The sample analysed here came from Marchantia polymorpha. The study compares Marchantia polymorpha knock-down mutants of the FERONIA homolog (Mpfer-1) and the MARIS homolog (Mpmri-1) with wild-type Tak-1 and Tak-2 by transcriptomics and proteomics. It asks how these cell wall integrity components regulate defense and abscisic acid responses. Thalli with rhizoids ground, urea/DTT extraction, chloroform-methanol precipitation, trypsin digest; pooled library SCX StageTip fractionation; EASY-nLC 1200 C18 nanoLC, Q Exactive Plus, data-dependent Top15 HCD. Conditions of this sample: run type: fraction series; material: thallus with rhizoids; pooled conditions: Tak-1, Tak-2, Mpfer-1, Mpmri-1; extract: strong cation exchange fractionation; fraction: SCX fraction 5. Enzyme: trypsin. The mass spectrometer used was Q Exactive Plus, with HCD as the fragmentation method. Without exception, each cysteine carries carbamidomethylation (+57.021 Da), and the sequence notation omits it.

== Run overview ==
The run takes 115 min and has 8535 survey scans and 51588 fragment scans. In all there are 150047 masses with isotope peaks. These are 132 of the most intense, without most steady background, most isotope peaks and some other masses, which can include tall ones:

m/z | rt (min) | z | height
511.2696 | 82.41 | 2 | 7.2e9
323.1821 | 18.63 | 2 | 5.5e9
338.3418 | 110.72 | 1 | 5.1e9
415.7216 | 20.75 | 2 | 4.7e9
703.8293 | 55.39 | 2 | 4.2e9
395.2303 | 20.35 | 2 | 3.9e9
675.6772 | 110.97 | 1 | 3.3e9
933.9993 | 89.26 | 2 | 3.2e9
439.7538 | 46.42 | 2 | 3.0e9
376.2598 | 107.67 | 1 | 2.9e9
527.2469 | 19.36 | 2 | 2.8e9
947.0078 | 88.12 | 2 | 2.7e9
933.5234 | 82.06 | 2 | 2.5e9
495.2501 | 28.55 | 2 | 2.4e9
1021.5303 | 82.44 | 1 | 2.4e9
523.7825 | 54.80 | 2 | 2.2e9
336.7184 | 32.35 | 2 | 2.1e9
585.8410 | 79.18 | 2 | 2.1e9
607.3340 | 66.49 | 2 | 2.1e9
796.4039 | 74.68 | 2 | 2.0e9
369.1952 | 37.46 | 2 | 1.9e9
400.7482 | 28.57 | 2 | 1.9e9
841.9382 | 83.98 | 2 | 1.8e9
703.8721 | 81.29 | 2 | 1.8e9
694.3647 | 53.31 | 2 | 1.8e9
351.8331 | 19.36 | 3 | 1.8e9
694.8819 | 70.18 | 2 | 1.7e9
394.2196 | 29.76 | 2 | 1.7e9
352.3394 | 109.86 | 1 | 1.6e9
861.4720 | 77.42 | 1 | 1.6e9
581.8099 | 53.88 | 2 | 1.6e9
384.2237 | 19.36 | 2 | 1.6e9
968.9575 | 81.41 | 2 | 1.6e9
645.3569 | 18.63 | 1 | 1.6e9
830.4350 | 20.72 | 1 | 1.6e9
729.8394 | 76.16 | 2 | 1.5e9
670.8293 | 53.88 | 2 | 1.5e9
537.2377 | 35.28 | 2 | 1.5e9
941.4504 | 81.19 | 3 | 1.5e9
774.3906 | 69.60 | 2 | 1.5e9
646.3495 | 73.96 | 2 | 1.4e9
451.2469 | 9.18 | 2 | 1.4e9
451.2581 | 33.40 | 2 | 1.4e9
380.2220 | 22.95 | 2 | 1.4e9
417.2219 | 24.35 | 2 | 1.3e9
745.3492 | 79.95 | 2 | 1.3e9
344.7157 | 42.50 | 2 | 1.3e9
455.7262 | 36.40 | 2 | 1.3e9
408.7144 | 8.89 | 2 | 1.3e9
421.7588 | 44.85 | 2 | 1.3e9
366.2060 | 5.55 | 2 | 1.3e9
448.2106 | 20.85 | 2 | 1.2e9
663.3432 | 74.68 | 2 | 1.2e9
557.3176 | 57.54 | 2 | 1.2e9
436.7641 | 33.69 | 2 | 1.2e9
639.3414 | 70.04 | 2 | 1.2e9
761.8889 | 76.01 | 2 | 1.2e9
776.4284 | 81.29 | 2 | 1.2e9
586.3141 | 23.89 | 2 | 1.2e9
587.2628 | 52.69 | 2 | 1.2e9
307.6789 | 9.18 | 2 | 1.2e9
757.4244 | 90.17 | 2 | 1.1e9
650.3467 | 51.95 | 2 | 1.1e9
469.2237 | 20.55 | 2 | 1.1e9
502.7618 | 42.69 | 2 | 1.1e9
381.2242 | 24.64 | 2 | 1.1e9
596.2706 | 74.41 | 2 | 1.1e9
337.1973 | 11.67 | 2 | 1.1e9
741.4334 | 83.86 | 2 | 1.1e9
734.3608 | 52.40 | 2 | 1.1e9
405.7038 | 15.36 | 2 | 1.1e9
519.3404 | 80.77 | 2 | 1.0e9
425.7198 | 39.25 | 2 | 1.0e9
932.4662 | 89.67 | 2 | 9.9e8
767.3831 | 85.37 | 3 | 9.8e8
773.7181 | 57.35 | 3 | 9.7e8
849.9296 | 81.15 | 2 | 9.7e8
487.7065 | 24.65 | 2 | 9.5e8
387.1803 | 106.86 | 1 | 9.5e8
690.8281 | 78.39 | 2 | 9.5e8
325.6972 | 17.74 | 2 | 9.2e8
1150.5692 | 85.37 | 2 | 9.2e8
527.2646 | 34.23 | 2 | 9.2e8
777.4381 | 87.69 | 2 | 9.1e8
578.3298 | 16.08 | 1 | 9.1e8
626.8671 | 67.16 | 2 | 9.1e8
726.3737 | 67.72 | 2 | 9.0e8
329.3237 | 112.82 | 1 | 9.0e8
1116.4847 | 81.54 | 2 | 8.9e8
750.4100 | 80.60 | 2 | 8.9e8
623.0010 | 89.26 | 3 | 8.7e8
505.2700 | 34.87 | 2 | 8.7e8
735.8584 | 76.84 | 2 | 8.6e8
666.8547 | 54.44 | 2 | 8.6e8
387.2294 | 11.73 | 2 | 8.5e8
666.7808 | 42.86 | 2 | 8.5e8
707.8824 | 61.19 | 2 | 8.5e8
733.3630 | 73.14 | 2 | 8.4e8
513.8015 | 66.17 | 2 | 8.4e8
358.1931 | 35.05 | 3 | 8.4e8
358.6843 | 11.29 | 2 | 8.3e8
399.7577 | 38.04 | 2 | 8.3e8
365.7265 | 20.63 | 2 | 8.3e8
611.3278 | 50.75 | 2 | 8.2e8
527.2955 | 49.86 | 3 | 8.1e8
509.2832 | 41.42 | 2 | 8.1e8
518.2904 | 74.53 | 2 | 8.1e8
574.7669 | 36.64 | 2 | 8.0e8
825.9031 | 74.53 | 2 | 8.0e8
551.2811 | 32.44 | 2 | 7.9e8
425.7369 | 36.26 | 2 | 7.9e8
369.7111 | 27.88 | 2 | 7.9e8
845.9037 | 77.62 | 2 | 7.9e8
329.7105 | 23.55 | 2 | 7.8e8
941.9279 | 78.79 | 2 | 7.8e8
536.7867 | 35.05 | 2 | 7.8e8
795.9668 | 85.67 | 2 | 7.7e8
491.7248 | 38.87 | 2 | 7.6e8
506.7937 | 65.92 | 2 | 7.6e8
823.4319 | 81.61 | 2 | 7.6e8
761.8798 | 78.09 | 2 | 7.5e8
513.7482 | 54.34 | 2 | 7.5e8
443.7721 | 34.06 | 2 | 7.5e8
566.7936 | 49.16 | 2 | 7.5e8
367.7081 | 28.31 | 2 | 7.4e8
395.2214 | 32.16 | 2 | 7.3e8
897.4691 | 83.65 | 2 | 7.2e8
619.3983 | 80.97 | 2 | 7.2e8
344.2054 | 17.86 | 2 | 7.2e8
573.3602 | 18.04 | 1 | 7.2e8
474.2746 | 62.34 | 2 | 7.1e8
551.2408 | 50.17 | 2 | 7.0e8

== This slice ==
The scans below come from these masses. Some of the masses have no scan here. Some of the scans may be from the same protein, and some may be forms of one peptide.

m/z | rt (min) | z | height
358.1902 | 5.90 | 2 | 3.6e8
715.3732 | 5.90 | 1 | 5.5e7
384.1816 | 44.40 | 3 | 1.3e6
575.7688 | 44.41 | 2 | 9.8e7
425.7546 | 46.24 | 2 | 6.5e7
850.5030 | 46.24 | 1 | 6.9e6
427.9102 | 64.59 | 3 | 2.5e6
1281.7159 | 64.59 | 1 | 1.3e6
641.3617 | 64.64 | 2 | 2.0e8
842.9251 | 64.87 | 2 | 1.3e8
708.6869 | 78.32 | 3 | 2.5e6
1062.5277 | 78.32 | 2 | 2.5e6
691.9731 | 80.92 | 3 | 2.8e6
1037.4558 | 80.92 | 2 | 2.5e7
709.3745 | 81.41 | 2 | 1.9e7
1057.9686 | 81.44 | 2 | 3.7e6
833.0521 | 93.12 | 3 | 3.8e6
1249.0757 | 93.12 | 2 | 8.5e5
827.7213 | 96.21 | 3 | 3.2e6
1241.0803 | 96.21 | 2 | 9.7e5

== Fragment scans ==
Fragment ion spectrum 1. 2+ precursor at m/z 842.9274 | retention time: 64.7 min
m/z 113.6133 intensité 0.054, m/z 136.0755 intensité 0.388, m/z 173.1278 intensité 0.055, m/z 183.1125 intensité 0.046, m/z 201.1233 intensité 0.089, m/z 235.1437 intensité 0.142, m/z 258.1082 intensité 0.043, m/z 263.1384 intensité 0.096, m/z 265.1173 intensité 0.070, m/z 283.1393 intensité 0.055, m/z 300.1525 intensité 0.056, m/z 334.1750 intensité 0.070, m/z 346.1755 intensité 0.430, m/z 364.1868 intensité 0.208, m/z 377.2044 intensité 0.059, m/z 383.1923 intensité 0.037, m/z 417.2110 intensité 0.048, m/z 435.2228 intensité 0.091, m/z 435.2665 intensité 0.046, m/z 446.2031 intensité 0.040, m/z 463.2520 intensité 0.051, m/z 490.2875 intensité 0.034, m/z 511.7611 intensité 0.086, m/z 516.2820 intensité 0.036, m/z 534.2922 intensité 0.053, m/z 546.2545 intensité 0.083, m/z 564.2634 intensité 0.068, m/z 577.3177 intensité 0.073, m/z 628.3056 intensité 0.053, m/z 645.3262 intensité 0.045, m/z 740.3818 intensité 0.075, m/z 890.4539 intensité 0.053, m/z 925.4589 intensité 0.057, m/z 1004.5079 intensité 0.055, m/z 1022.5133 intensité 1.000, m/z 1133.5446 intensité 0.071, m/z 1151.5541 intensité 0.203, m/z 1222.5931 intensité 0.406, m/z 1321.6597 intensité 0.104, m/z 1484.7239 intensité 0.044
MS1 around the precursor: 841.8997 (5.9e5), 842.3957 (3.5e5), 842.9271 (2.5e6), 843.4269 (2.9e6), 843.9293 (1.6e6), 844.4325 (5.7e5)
Interpreted peaks: 136.0755 = Y immonium, 173.1278 = a2, 183.1125 = b2-H2O, 201.1233 = b2, 235.1437 = internal YV-CO, 263.1384 = internal YV, 265.1173 = internal TY, 283.1393 = internal PGQ, 300.1525 = internal VAE, 334.1750 = internal YVA, 346.1755 = b3-H2O, 364.1868 = b3, 377.2044 = y3, 435.2228 = internal TYVA, 446.2031 = internal PGQY, 463.2520 = b4, 490.2875 = y4, 511.7611 = y9 2+, 516.2820 = b5-H2O, 534.2922 = b5, 577.3177 = y5, 645.3262 = b6-H2O, 740.3818 = y6, 925.4589 = y8, 1004.5079 = y9-H2O, 1022.5133 = y9, 1133.5446 = y10-H2O, 1151.5541 = y10, 1222.5931 = y11, 1321.6597 = y12, 1484.7239 = y13
Sequences that fit:
1) VTYVAEPGQYSITEK, probability 99%
Source protein: V-type proton ATPase catalytic subunit A (AXG93_3506s1250, A0A176VMB8)

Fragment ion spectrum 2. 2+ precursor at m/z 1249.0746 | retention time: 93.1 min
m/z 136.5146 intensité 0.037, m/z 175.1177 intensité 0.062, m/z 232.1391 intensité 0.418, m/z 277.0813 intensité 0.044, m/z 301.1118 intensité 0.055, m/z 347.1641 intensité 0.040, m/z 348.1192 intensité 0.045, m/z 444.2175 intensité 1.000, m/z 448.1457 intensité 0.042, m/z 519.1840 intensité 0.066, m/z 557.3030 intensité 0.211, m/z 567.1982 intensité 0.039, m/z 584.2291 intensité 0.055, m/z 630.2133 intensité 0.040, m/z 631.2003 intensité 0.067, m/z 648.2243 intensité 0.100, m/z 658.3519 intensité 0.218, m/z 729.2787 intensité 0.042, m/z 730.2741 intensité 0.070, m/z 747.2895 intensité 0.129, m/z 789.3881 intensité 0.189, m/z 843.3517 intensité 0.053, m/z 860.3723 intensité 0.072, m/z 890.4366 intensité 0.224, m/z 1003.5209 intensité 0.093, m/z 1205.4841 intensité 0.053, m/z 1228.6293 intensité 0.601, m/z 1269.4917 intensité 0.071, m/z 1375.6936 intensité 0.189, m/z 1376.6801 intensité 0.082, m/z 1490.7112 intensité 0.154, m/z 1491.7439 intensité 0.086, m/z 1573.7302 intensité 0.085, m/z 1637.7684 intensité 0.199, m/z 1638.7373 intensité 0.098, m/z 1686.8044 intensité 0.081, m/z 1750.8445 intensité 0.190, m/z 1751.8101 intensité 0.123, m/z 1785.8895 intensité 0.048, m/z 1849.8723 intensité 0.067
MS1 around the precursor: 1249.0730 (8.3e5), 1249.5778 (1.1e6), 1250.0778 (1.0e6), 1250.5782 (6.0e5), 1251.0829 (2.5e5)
Interpreted peaks: 175.1177 = y1, 232.1391 = y2, 277.0813 = internal EM(ox), 301.1118 = b3, 347.1641 = y3, 348.1192 = internal EM(ox)A, 444.2175 = y4, 448.1457 = b4, 519.1840 = b5, 557.3030 = y5, 584.2291 = b6-CH4SO, 630.2133 = b6-H2O, 631.2003 = b6-NH3, 648.2243 = b6, 658.3519 = y6, 729.2787 = b7-H2O, 730.2741 = b7-NH3, 747.2895 = b7, 789.3881 = y7, 843.3517 = b8-NH3, 860.3723 = b8, 890.4366 = y8, 1003.5209 = y9, 1228.6293 = y11, 1269.4917 = b11, 1375.6936 = y12, 1490.7112 = y13, 1637.7684 = y14, 1750.8445 = y15
Sequences that fit:
1) GNEM(ox)AEVLM(ox)DFPQLTMTLPDGR, probability 99%
Source protein: V-type proton ATPase catalytic subunit A (AXG93_3506s1250, A0A176VMB8)

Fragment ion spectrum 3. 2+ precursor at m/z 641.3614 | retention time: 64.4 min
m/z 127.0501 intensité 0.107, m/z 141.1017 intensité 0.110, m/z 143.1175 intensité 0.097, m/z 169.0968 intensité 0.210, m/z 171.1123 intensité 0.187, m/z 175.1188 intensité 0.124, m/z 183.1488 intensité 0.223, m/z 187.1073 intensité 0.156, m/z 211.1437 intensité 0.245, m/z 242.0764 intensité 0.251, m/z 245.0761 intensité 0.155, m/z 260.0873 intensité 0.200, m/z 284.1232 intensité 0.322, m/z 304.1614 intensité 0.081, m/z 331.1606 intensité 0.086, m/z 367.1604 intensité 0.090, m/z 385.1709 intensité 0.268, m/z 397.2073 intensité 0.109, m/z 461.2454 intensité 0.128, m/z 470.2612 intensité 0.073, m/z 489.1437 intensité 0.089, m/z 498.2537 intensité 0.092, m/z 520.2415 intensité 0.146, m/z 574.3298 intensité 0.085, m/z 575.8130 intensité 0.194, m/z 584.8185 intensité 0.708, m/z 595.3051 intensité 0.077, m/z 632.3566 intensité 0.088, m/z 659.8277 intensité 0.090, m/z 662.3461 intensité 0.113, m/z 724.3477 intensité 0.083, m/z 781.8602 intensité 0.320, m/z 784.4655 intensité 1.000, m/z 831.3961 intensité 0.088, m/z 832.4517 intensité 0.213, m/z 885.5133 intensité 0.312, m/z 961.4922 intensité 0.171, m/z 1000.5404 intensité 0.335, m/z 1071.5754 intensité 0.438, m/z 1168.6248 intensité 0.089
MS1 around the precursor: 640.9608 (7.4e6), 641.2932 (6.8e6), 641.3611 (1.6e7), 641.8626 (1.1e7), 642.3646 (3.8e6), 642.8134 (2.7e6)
Interpreted peaks: 141.1017 = internal PA-CO, 169.0968 = internal PA, 175.1188 = y1, 183.1488 = a2, 211.1437 = b2, 284.1232 = internal PAD, 385.1709 = internal PADT, 397.2073 = b4, 461.2454 = y4, 470.2612 = a5, 498.2537 = b5, 574.3298 = y5, 575.8130 = y11-H2O 2+, 584.8185 = y11 2+, 595.3051 = b6, 632.3566 = p-H2O 2+, 784.4655 = y7, 885.5133 = y8, 1000.5404 = y9, 1071.5754 = y10, 1168.6248 = y11
Sequences that fit:
1) LPADTPLLTGQR, probability 99%
Source protein: V-type proton ATPase catalytic subunit A (AXG93_3506s1250, A0A176VMB8)
Further peaks fit a co-eluting peptide: GSDVDEEDLEGLTKEER, charge 3, m/z 640.96; its peaks: 260.0873 = b3, 304.1614 = y2, 662.3461 = y5, 832.4517 = y7, 961.4922 = y8

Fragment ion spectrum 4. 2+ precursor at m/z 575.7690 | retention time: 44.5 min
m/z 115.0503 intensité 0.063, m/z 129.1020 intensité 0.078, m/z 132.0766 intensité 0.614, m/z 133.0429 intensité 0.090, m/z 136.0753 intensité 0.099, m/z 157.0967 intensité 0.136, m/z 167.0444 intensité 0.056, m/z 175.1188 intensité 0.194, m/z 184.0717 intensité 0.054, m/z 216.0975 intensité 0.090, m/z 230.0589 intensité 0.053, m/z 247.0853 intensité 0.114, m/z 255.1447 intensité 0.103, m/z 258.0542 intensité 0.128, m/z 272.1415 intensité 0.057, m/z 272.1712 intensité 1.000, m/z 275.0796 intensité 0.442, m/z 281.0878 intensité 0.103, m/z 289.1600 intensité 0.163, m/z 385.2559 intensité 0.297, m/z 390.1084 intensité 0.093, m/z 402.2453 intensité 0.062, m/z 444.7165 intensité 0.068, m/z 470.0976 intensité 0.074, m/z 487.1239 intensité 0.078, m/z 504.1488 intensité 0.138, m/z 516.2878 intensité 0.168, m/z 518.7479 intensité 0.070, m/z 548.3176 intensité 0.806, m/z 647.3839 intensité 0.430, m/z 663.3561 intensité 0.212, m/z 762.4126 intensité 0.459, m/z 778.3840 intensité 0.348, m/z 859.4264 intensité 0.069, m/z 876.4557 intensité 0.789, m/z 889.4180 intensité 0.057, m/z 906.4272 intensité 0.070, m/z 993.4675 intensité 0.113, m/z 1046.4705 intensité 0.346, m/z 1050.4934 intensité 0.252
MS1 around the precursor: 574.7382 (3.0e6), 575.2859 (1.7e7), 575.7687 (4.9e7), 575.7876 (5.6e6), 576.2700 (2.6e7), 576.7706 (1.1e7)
Interpreted peaks: 133.0429 = C(cam) immonium, 136.0753 = Y immonium, 175.1188 = y1, 247.0853 = a2, 255.1447 = y2-NH3, 258.0542 = b2-NH3, 272.1712 = y2, 275.0796 = b2, 385.2559 = y3, 390.1084 = internal CND, 487.1239 = b4-NH3, 504.1488 = b4, 518.7479 = y8 2+, 548.3176 = y4, 647.3839 = y5, 762.4126 = y6, 859.4264 = y7-NH3, 876.4557 = y7
Sequences that fit:
1) NCNDVYIPR, probability 99%
Source protein: V-type proton ATPase catalytic subunit A (AXG93_3506s1250, A0A176VMB8)
Further peaks fit a co-eluting peptide: VGSQDFNINR, charge 2, m/z 575.29; its peaks: 157.0967 = b2, 289.1600 = y2, 402.2453 = y3, 516.2878 = y4, 663.3561 = y5, 778.3840 = y6, 993.4675 = y8, 1050.4934 = y9

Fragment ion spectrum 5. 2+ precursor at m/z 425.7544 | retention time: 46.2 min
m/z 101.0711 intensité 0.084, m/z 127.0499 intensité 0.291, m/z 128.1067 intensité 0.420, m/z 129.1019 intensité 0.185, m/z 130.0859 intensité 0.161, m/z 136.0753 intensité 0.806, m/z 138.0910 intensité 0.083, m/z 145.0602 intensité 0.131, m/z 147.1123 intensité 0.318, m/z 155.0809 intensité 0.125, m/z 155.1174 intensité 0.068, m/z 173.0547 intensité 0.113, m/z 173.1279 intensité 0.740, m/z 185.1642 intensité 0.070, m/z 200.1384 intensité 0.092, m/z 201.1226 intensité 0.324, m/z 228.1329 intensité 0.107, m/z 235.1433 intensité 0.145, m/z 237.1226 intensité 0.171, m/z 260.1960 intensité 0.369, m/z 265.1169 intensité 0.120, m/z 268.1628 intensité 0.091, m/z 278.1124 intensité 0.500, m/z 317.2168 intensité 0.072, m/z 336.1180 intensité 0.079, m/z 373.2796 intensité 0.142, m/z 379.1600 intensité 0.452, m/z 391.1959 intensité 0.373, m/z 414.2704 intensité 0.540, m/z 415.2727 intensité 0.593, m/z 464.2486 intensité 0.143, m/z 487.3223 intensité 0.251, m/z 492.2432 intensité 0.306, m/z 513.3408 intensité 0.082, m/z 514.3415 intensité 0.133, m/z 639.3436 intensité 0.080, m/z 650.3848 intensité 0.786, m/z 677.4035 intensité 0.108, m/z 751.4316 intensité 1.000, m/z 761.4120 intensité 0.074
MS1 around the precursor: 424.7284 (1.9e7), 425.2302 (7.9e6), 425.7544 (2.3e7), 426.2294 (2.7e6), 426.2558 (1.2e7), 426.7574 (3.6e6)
Interpreted peaks: 129.1019 = y1-H2O, 130.0859 = y1-NH3, 136.0753 = Y immonium, 147.1123 = y1, 173.1279 = a2, 200.1384 = internal NI-CO, 201.1226 = b2, 228.1329 = internal NI, 237.1226 = internal TY-CO, 260.1960 = y2, 265.1169 = internal TY, 278.1124 = internal YN, 373.2796 = y3, 379.1600 = internal TYN, 391.1959 = internal YNI, 487.3223 = y4, 492.2432 = internal TYNI, 650.3848 = y5, 751.4316 = y6
Sequences that fit:
1) VTYNIIK, probability 99%
Source protein: a variant or close relative of V-type proton ATPase catalytic subunit A (AXG93_3506s1250, A0A176VMB8)

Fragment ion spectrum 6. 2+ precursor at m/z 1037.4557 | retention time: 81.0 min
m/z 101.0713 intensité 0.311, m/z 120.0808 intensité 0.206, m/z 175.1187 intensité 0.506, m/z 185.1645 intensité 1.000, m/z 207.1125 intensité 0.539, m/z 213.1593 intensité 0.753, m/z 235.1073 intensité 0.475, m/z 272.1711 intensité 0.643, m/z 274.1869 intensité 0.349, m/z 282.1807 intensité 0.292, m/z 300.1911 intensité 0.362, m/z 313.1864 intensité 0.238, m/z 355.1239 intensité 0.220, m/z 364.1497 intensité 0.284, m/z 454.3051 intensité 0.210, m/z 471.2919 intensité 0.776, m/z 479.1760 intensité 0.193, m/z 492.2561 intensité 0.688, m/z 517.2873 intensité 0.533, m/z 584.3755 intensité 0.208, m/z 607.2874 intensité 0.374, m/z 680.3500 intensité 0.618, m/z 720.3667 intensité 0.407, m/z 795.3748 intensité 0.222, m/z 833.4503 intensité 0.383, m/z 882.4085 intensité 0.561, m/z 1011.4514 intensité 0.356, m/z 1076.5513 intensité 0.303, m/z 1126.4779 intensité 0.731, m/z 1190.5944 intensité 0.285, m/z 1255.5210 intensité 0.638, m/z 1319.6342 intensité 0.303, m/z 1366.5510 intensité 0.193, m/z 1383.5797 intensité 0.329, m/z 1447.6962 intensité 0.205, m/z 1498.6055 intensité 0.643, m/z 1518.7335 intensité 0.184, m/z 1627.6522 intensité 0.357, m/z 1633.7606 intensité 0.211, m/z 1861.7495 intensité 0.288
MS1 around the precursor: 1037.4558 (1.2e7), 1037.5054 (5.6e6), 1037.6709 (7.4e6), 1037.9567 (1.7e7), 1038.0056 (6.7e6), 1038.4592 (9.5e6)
Interpreted peaks: 101.0713 = Q immonium, 120.0808 = F immonium, 175.1187 = y1, 185.1645 = a2, 207.1125 = internal SF-CO, 213.1593 = b2, 235.1073 = internal SF, 274.1869 = y2, 282.1807 = b3-H2O, 300.1911 = b3, 364.1497 = internal SFE, 479.1760 = internal SFED, 517.2873 = y4, 680.3500 = y5, 795.3748 = y6, 882.4085 = y7, 1011.4514 = y8, 1126.4779 = y9, 1255.5210 = y10, 1366.5510 = y11-NH3, 1383.5797 = y11, 1498.6055 = y12, 1627.6522 = y13, 1861.7495 = y15
Sequences that fit:
1) IVSFEDQEDESDYGWVR, probability 99%
Source protein: V-type proton ATPase catalytic subunit A (AXG93_3506s1250, A0A176VMB8)

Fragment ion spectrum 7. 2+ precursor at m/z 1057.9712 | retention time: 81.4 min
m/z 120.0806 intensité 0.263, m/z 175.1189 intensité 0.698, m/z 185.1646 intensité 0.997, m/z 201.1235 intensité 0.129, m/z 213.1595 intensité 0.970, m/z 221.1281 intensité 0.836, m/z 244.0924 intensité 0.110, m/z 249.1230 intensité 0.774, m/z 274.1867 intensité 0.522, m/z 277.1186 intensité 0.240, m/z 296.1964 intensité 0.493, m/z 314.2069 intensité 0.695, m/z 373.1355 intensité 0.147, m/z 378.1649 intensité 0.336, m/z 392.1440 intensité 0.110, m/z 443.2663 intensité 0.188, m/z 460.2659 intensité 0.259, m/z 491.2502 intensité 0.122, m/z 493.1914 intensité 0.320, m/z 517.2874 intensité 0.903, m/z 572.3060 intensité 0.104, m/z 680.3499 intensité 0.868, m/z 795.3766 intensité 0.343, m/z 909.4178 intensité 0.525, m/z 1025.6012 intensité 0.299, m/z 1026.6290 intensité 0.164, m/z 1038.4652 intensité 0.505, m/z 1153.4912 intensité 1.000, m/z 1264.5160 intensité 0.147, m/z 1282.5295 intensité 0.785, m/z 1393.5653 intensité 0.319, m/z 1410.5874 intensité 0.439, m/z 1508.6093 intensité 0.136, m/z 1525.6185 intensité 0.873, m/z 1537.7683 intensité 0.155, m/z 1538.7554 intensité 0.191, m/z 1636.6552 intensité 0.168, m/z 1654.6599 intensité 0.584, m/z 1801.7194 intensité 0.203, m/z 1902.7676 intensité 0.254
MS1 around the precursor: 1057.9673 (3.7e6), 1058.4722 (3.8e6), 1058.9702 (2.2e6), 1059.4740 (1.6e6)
Interpreted peaks: 120.0806 = F immonium, 175.1189 = y1, 185.1646 = a2, 201.1235 = internal VT, 213.1595 = b2, 221.1281 = internal TF-CO, 244.0924 = internal DQ, 249.1230 = internal TF, 274.1867 = y2, 277.1186 = internal FE, 296.1964 = b3-H2O, 314.2069 = b3, 373.1355 = internal EDQ, 378.1649 = internal TFE, 392.1440 = internal FED, 443.2663 = b4-H2O, 460.2659 = y3, 493.1914 = internal TFED, 517.2874 = y4, 572.3060 = b5-H2O, 680.3499 = y5, 795.3766 = y6, 909.4178 = y7, 1038.4652 = y8, 1153.4912 = y9, 1264.5160 = y10-H2O, 1282.5295 = y10, 1393.5653 = y11-NH3, 1410.5874 = y11, 1525.6185 = y12, 1636.6552 = y13-H2O, 1654.6599 = y13, 1801.7194 = y14, 1902.7676 = y15
Sequences that fit:
1) LVTFEDQEDENDYGWVR, probability 99%
Source protein: a variant or close relative of V-type proton ATPase catalytic subunit A (AXG93_3506s1250, A0A176VMB8)

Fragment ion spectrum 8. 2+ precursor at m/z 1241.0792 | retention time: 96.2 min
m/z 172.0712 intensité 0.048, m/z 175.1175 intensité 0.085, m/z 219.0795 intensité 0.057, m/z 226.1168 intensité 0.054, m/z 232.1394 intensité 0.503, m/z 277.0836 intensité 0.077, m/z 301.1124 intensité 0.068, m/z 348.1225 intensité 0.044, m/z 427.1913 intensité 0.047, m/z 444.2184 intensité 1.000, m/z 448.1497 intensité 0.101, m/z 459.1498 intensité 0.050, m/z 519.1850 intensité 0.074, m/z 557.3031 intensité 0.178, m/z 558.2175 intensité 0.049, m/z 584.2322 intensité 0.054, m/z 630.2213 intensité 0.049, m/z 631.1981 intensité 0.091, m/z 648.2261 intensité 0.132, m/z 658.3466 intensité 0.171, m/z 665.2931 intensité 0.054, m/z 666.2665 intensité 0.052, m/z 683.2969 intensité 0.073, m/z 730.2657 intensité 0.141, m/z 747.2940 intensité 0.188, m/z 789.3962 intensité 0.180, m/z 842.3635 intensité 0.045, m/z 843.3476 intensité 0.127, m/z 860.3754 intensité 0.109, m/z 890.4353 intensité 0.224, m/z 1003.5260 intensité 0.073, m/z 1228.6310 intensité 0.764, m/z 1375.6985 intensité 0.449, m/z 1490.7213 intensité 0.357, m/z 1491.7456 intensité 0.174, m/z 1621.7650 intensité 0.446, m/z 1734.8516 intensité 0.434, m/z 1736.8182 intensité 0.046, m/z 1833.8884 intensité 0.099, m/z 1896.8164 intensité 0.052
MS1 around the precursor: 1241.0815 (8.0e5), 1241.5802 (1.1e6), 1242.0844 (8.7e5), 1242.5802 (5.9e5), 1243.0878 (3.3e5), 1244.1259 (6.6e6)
Against scan 2, this peptide measures about 15.99 Da lighter. The peaks in common include that scan's y5, y6, y7, y8, y9, y11, y12 and y13. Moved by the same mass: that scan's y14 to 1621.7650, y15 to 1734.8516.
Interpreted peaks: 172.0712 = b2, 175.1175 = y1, 219.0795 = internal M(ox)A, 226.1168 = internal PQ, 232.1394 = y2, 277.0836 = internal EM(ox), 301.1124 = b3, 348.1225 = internal EM(ox)A, 427.1913 = y4-NH3, 444.2184 = y4, 448.1497 = b4, 519.1850 = b5, 557.3031 = y5, 584.2322 = b6-CH4SO, 630.2213 = b6-H2O, 631.1981 = b6-NH3, 648.2261 = b6, 658.3466 = y6, 683.2969 = b7-CH4SO, 730.2657 = b7-NH3, 747.2940 = b7, 789.3962 = y7, 842.3635 = b8-H2O, 843.3476 = b8-NH3, 860.3754 = b8, 890.4353 = y8, 1003.5260 = y9, 1228.6310 = y11, 1375.6985 = y12, 1490.7213 = y13, 1621.7650 = y14, 1734.8516 = y15
Sequences that fit:
1) GNEM(ox)AEVLMDFPQLTMTLPDGR, probability 99%
Source protein: V-type proton ATPase catalytic subunit A (AXG93_3506s1250, A0A176VMB8)

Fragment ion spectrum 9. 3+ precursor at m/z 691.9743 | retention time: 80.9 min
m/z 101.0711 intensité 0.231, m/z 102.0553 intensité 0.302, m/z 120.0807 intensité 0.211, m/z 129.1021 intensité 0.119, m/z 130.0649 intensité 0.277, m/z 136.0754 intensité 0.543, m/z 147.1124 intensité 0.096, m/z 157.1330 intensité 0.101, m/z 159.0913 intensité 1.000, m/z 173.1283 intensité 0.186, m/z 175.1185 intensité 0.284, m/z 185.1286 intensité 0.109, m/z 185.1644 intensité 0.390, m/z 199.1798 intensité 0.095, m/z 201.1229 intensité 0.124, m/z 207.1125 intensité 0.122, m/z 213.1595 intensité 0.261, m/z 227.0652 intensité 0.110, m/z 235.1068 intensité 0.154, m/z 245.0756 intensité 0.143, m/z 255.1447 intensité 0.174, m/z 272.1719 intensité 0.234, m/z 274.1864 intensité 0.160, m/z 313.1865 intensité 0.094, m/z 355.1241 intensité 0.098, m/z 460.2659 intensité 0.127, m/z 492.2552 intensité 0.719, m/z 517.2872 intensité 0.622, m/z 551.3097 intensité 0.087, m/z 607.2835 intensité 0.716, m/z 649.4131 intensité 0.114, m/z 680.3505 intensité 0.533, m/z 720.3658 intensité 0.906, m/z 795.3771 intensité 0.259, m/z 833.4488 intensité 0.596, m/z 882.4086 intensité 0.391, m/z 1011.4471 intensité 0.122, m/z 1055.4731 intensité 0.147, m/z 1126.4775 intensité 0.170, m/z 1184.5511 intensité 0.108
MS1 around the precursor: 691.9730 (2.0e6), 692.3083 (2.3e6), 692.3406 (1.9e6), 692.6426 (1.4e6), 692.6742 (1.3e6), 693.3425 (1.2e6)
Same neutral mass as scan 6, in a different charge state and at about the same time. The peaks in common include that scan's y1, y2, y4, y5, y6, y7, y8 and y9.
Interpreted peaks: 101.0711 = Q immonium, 102.0553 = E immonium, 120.0807 = F immonium, 136.0754 = Y immonium, 159.0913 = W immonium, 175.1185 = y1, 185.1644 = a2, 207.1125 = internal SF-CO, 213.1595 = b2, 227.0652 = internal ED-H2O, 235.1068 = internal SF, 245.0756 = internal ED, 274.1864 = y2, 460.2659 = y3, 517.2872 = y4, 680.3505 = y5, 795.3771 = y6, 882.4086 = y7, 1011.4471 = y8, 1126.4775 = y9
Sequences that fit:
1) IVSFEDQEDESDYGWVR, probability 99%
Source protein: V-type proton ATPase catalytic subunit A (AXG93_3506s1250, A0A176VMB8)

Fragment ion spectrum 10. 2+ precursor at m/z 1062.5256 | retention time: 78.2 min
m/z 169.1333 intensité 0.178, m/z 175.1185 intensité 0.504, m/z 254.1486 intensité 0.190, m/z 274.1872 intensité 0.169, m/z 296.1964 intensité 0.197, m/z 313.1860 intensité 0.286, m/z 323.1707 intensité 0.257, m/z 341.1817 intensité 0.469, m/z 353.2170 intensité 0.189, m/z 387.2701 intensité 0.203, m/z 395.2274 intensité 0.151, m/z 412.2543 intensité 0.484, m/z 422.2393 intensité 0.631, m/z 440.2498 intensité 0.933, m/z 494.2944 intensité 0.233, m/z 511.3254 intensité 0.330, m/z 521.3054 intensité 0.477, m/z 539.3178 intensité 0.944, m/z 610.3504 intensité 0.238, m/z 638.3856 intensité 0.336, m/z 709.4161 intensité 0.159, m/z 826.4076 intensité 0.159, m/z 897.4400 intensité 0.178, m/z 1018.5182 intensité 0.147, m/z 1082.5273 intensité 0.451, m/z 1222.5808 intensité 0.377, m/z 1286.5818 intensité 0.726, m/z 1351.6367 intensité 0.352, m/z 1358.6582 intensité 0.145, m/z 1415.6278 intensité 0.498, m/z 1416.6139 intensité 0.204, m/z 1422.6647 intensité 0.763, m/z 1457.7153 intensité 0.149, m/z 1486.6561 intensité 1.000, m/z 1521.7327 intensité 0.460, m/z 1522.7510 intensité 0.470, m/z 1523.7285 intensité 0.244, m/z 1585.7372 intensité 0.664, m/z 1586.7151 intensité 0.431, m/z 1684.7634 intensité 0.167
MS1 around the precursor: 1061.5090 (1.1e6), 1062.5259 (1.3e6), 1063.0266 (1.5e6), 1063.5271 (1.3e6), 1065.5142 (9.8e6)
Interpreted peaks: 175.1185 = y1, 254.1486 = internal GPV, 274.1872 = y2, 296.1964 = internal PVV, 313.1860 = a4, 323.1707 = b4-H2O, 341.1817 = b4, 353.2170 = internal GPVV, 387.2701 = y3, 412.2543 = a5, 422.2393 = b5-H2O, 440.2498 = b5, 511.3254 = a6, 521.3054 = b6-H2O, 539.3178 = b6, 638.3856 = b7, 709.4161 = b8, 826.4076 = y6, 897.4400 = y7, 1082.5273 = y10, 1222.5808 = y12-CH4SO, 1286.5818 = y12, 1351.6367 = y13-CH4SO, 1415.6278 = y13, 1422.6647 = y14-CH4SO, 1486.6561 = y14, 1521.7327 = y15-CH4SO, 1585.7372 = y15
Sequences that fit:
1) VSGPVVVAEGM(ox)GGAAM(ox)YELVR, probability 98%
Source protein: V-type proton ATPase catalytic subunit A (AXG93_3506s1250, A0A176VMB8)

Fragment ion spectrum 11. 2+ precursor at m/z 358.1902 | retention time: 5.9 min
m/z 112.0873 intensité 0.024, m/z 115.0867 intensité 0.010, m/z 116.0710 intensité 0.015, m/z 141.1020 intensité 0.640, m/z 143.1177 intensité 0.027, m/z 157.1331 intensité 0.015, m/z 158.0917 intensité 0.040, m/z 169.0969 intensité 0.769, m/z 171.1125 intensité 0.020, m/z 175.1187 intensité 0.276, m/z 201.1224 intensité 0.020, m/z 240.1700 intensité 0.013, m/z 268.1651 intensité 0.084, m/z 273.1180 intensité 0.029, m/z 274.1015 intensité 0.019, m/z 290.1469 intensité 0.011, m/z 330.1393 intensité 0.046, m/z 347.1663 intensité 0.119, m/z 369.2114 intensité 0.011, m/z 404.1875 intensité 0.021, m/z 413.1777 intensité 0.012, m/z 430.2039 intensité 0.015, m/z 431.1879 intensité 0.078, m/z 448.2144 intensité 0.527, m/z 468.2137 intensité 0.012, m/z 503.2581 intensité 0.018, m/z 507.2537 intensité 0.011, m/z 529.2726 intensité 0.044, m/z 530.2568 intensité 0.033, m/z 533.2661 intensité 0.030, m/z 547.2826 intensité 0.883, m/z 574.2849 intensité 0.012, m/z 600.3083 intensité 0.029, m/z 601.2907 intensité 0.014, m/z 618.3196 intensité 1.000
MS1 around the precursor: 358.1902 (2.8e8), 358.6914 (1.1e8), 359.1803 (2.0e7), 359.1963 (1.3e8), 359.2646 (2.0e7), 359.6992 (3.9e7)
Interpreted peaks: 112.0873 = R-NH3 immonium, 141.1020 = a2, 143.1177 = internal AV-CO, 158.0917 = y1-NH3, 169.0969 = b2, 171.1125 = internal AV, 175.1187 = y1, 201.1224 = internal VT, 240.1700 = a3, 268.1651 = b3, 273.1180 = y2-NH3, 274.1015 = internal TGD, 290.1469 = y2, 330.1393 = y3-NH3, 347.1663 = y3, 369.2114 = b4, 430.2039 = y4-H2O, 431.1879 = y4-NH3, 448.2144 = y4, 529.2726 = y5-H2O, 530.2568 = y5-NH3, 547.2826 = y5, 600.3083 = y6-H2O, 601.2907 = y6-NH3, 618.3196 = y6
Sequences that fit:
1) PAVTGDR, probability 99%
Source protein: V-type proton ATPase catalytic subunit A (AXG93_3506s1250, A0A176VMB8)

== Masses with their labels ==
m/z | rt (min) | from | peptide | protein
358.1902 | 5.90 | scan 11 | PAVTGDR | V-type proton ATPase catalytic subunit A (A0A176VMB8)
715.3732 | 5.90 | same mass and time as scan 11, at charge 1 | PAVTGDR | V-type proton ATPase catalytic subunit A (A0A176VMB8)
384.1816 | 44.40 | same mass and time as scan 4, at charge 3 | NCNDVYIPR | V-type proton ATPase catalytic subunit A (A0A176VMB8)
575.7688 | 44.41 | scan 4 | NCNDVYIPR | V-type proton ATPase catalytic subunit A (A0A176VMB8)
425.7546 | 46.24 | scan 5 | VTYNIIK | a variant or close relative of V-type proton ATPase catalytic subunit A (A0A176VMB8)
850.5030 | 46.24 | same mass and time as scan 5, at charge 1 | VTYNIIK | a variant or close relative of V-type proton ATPase catalytic subunit A (A0A176VMB8)
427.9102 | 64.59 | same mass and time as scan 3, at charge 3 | LPADTPLLTGQR | V-type proton ATPase catalytic subunit A (A0A176VMB8)
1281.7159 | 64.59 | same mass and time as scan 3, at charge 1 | LPADTPLLTGQR | V-type proton ATPase catalytic subunit A (A0A176VMB8)
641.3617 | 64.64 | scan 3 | LPADTPLLTGQR | V-type proton ATPase catalytic subunit A (A0A176VMB8)
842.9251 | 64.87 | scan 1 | VTYVAEPGQYSITEK | V-type proton ATPase catalytic subunit A (A0A176VMB8)
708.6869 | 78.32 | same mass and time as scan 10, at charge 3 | VSGPVVVAEGM(ox)GGAAM(ox)YELVR | V-type proton ATPase catalytic subunit A (A0A176VMB8)
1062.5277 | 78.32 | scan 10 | VSGPVVVAEGM(ox)GGAAM(ox)YELVR | V-type proton ATPase catalytic subunit A (A0A176VMB8)
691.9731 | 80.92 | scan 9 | IVSFEDQEDESDYGWVR | V-type proton ATPase catalytic subunit A (A0A176VMB8)
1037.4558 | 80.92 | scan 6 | IVSFEDQEDESDYGWVR | V-type proton ATPase catalytic subunit A (A0A176VMB8)
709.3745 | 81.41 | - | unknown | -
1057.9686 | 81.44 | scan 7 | LVTFEDQEDENDYGWVR | a variant or close relative of V-type proton ATPase catalytic subunit A (A0A176VMB8)
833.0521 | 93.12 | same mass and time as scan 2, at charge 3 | GNEM(ox)AEVLM(ox)DFPQLTMTLPDGR | V-type proton ATPase catalytic subunit A (A0A176VMB8)
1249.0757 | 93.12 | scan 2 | GNEM(ox)AEVLM(ox)DFPQLTMTLPDGR | V-type proton ATPase catalytic subunit A (A0A176VMB8)
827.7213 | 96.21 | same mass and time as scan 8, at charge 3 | GNEM(ox)AEVLMDFPQLTMTLPDGR | V-type proton ATPase catalytic subunit A (A0A176VMB8)
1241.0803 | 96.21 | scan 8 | GNEM(ox)AEVLMDFPQLTMTLPDGR | V-type proton ATPase catalytic subunit A (A0A176VMB8)

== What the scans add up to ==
- Scans 1, 2, 3, 4, 5, 6, 7, 8, 9, 10 and 11: 9 peptides of V-type proton ATPase catalytic subunit A (AXG93_3506s1250, A0A176VMB8) or of its close relatives.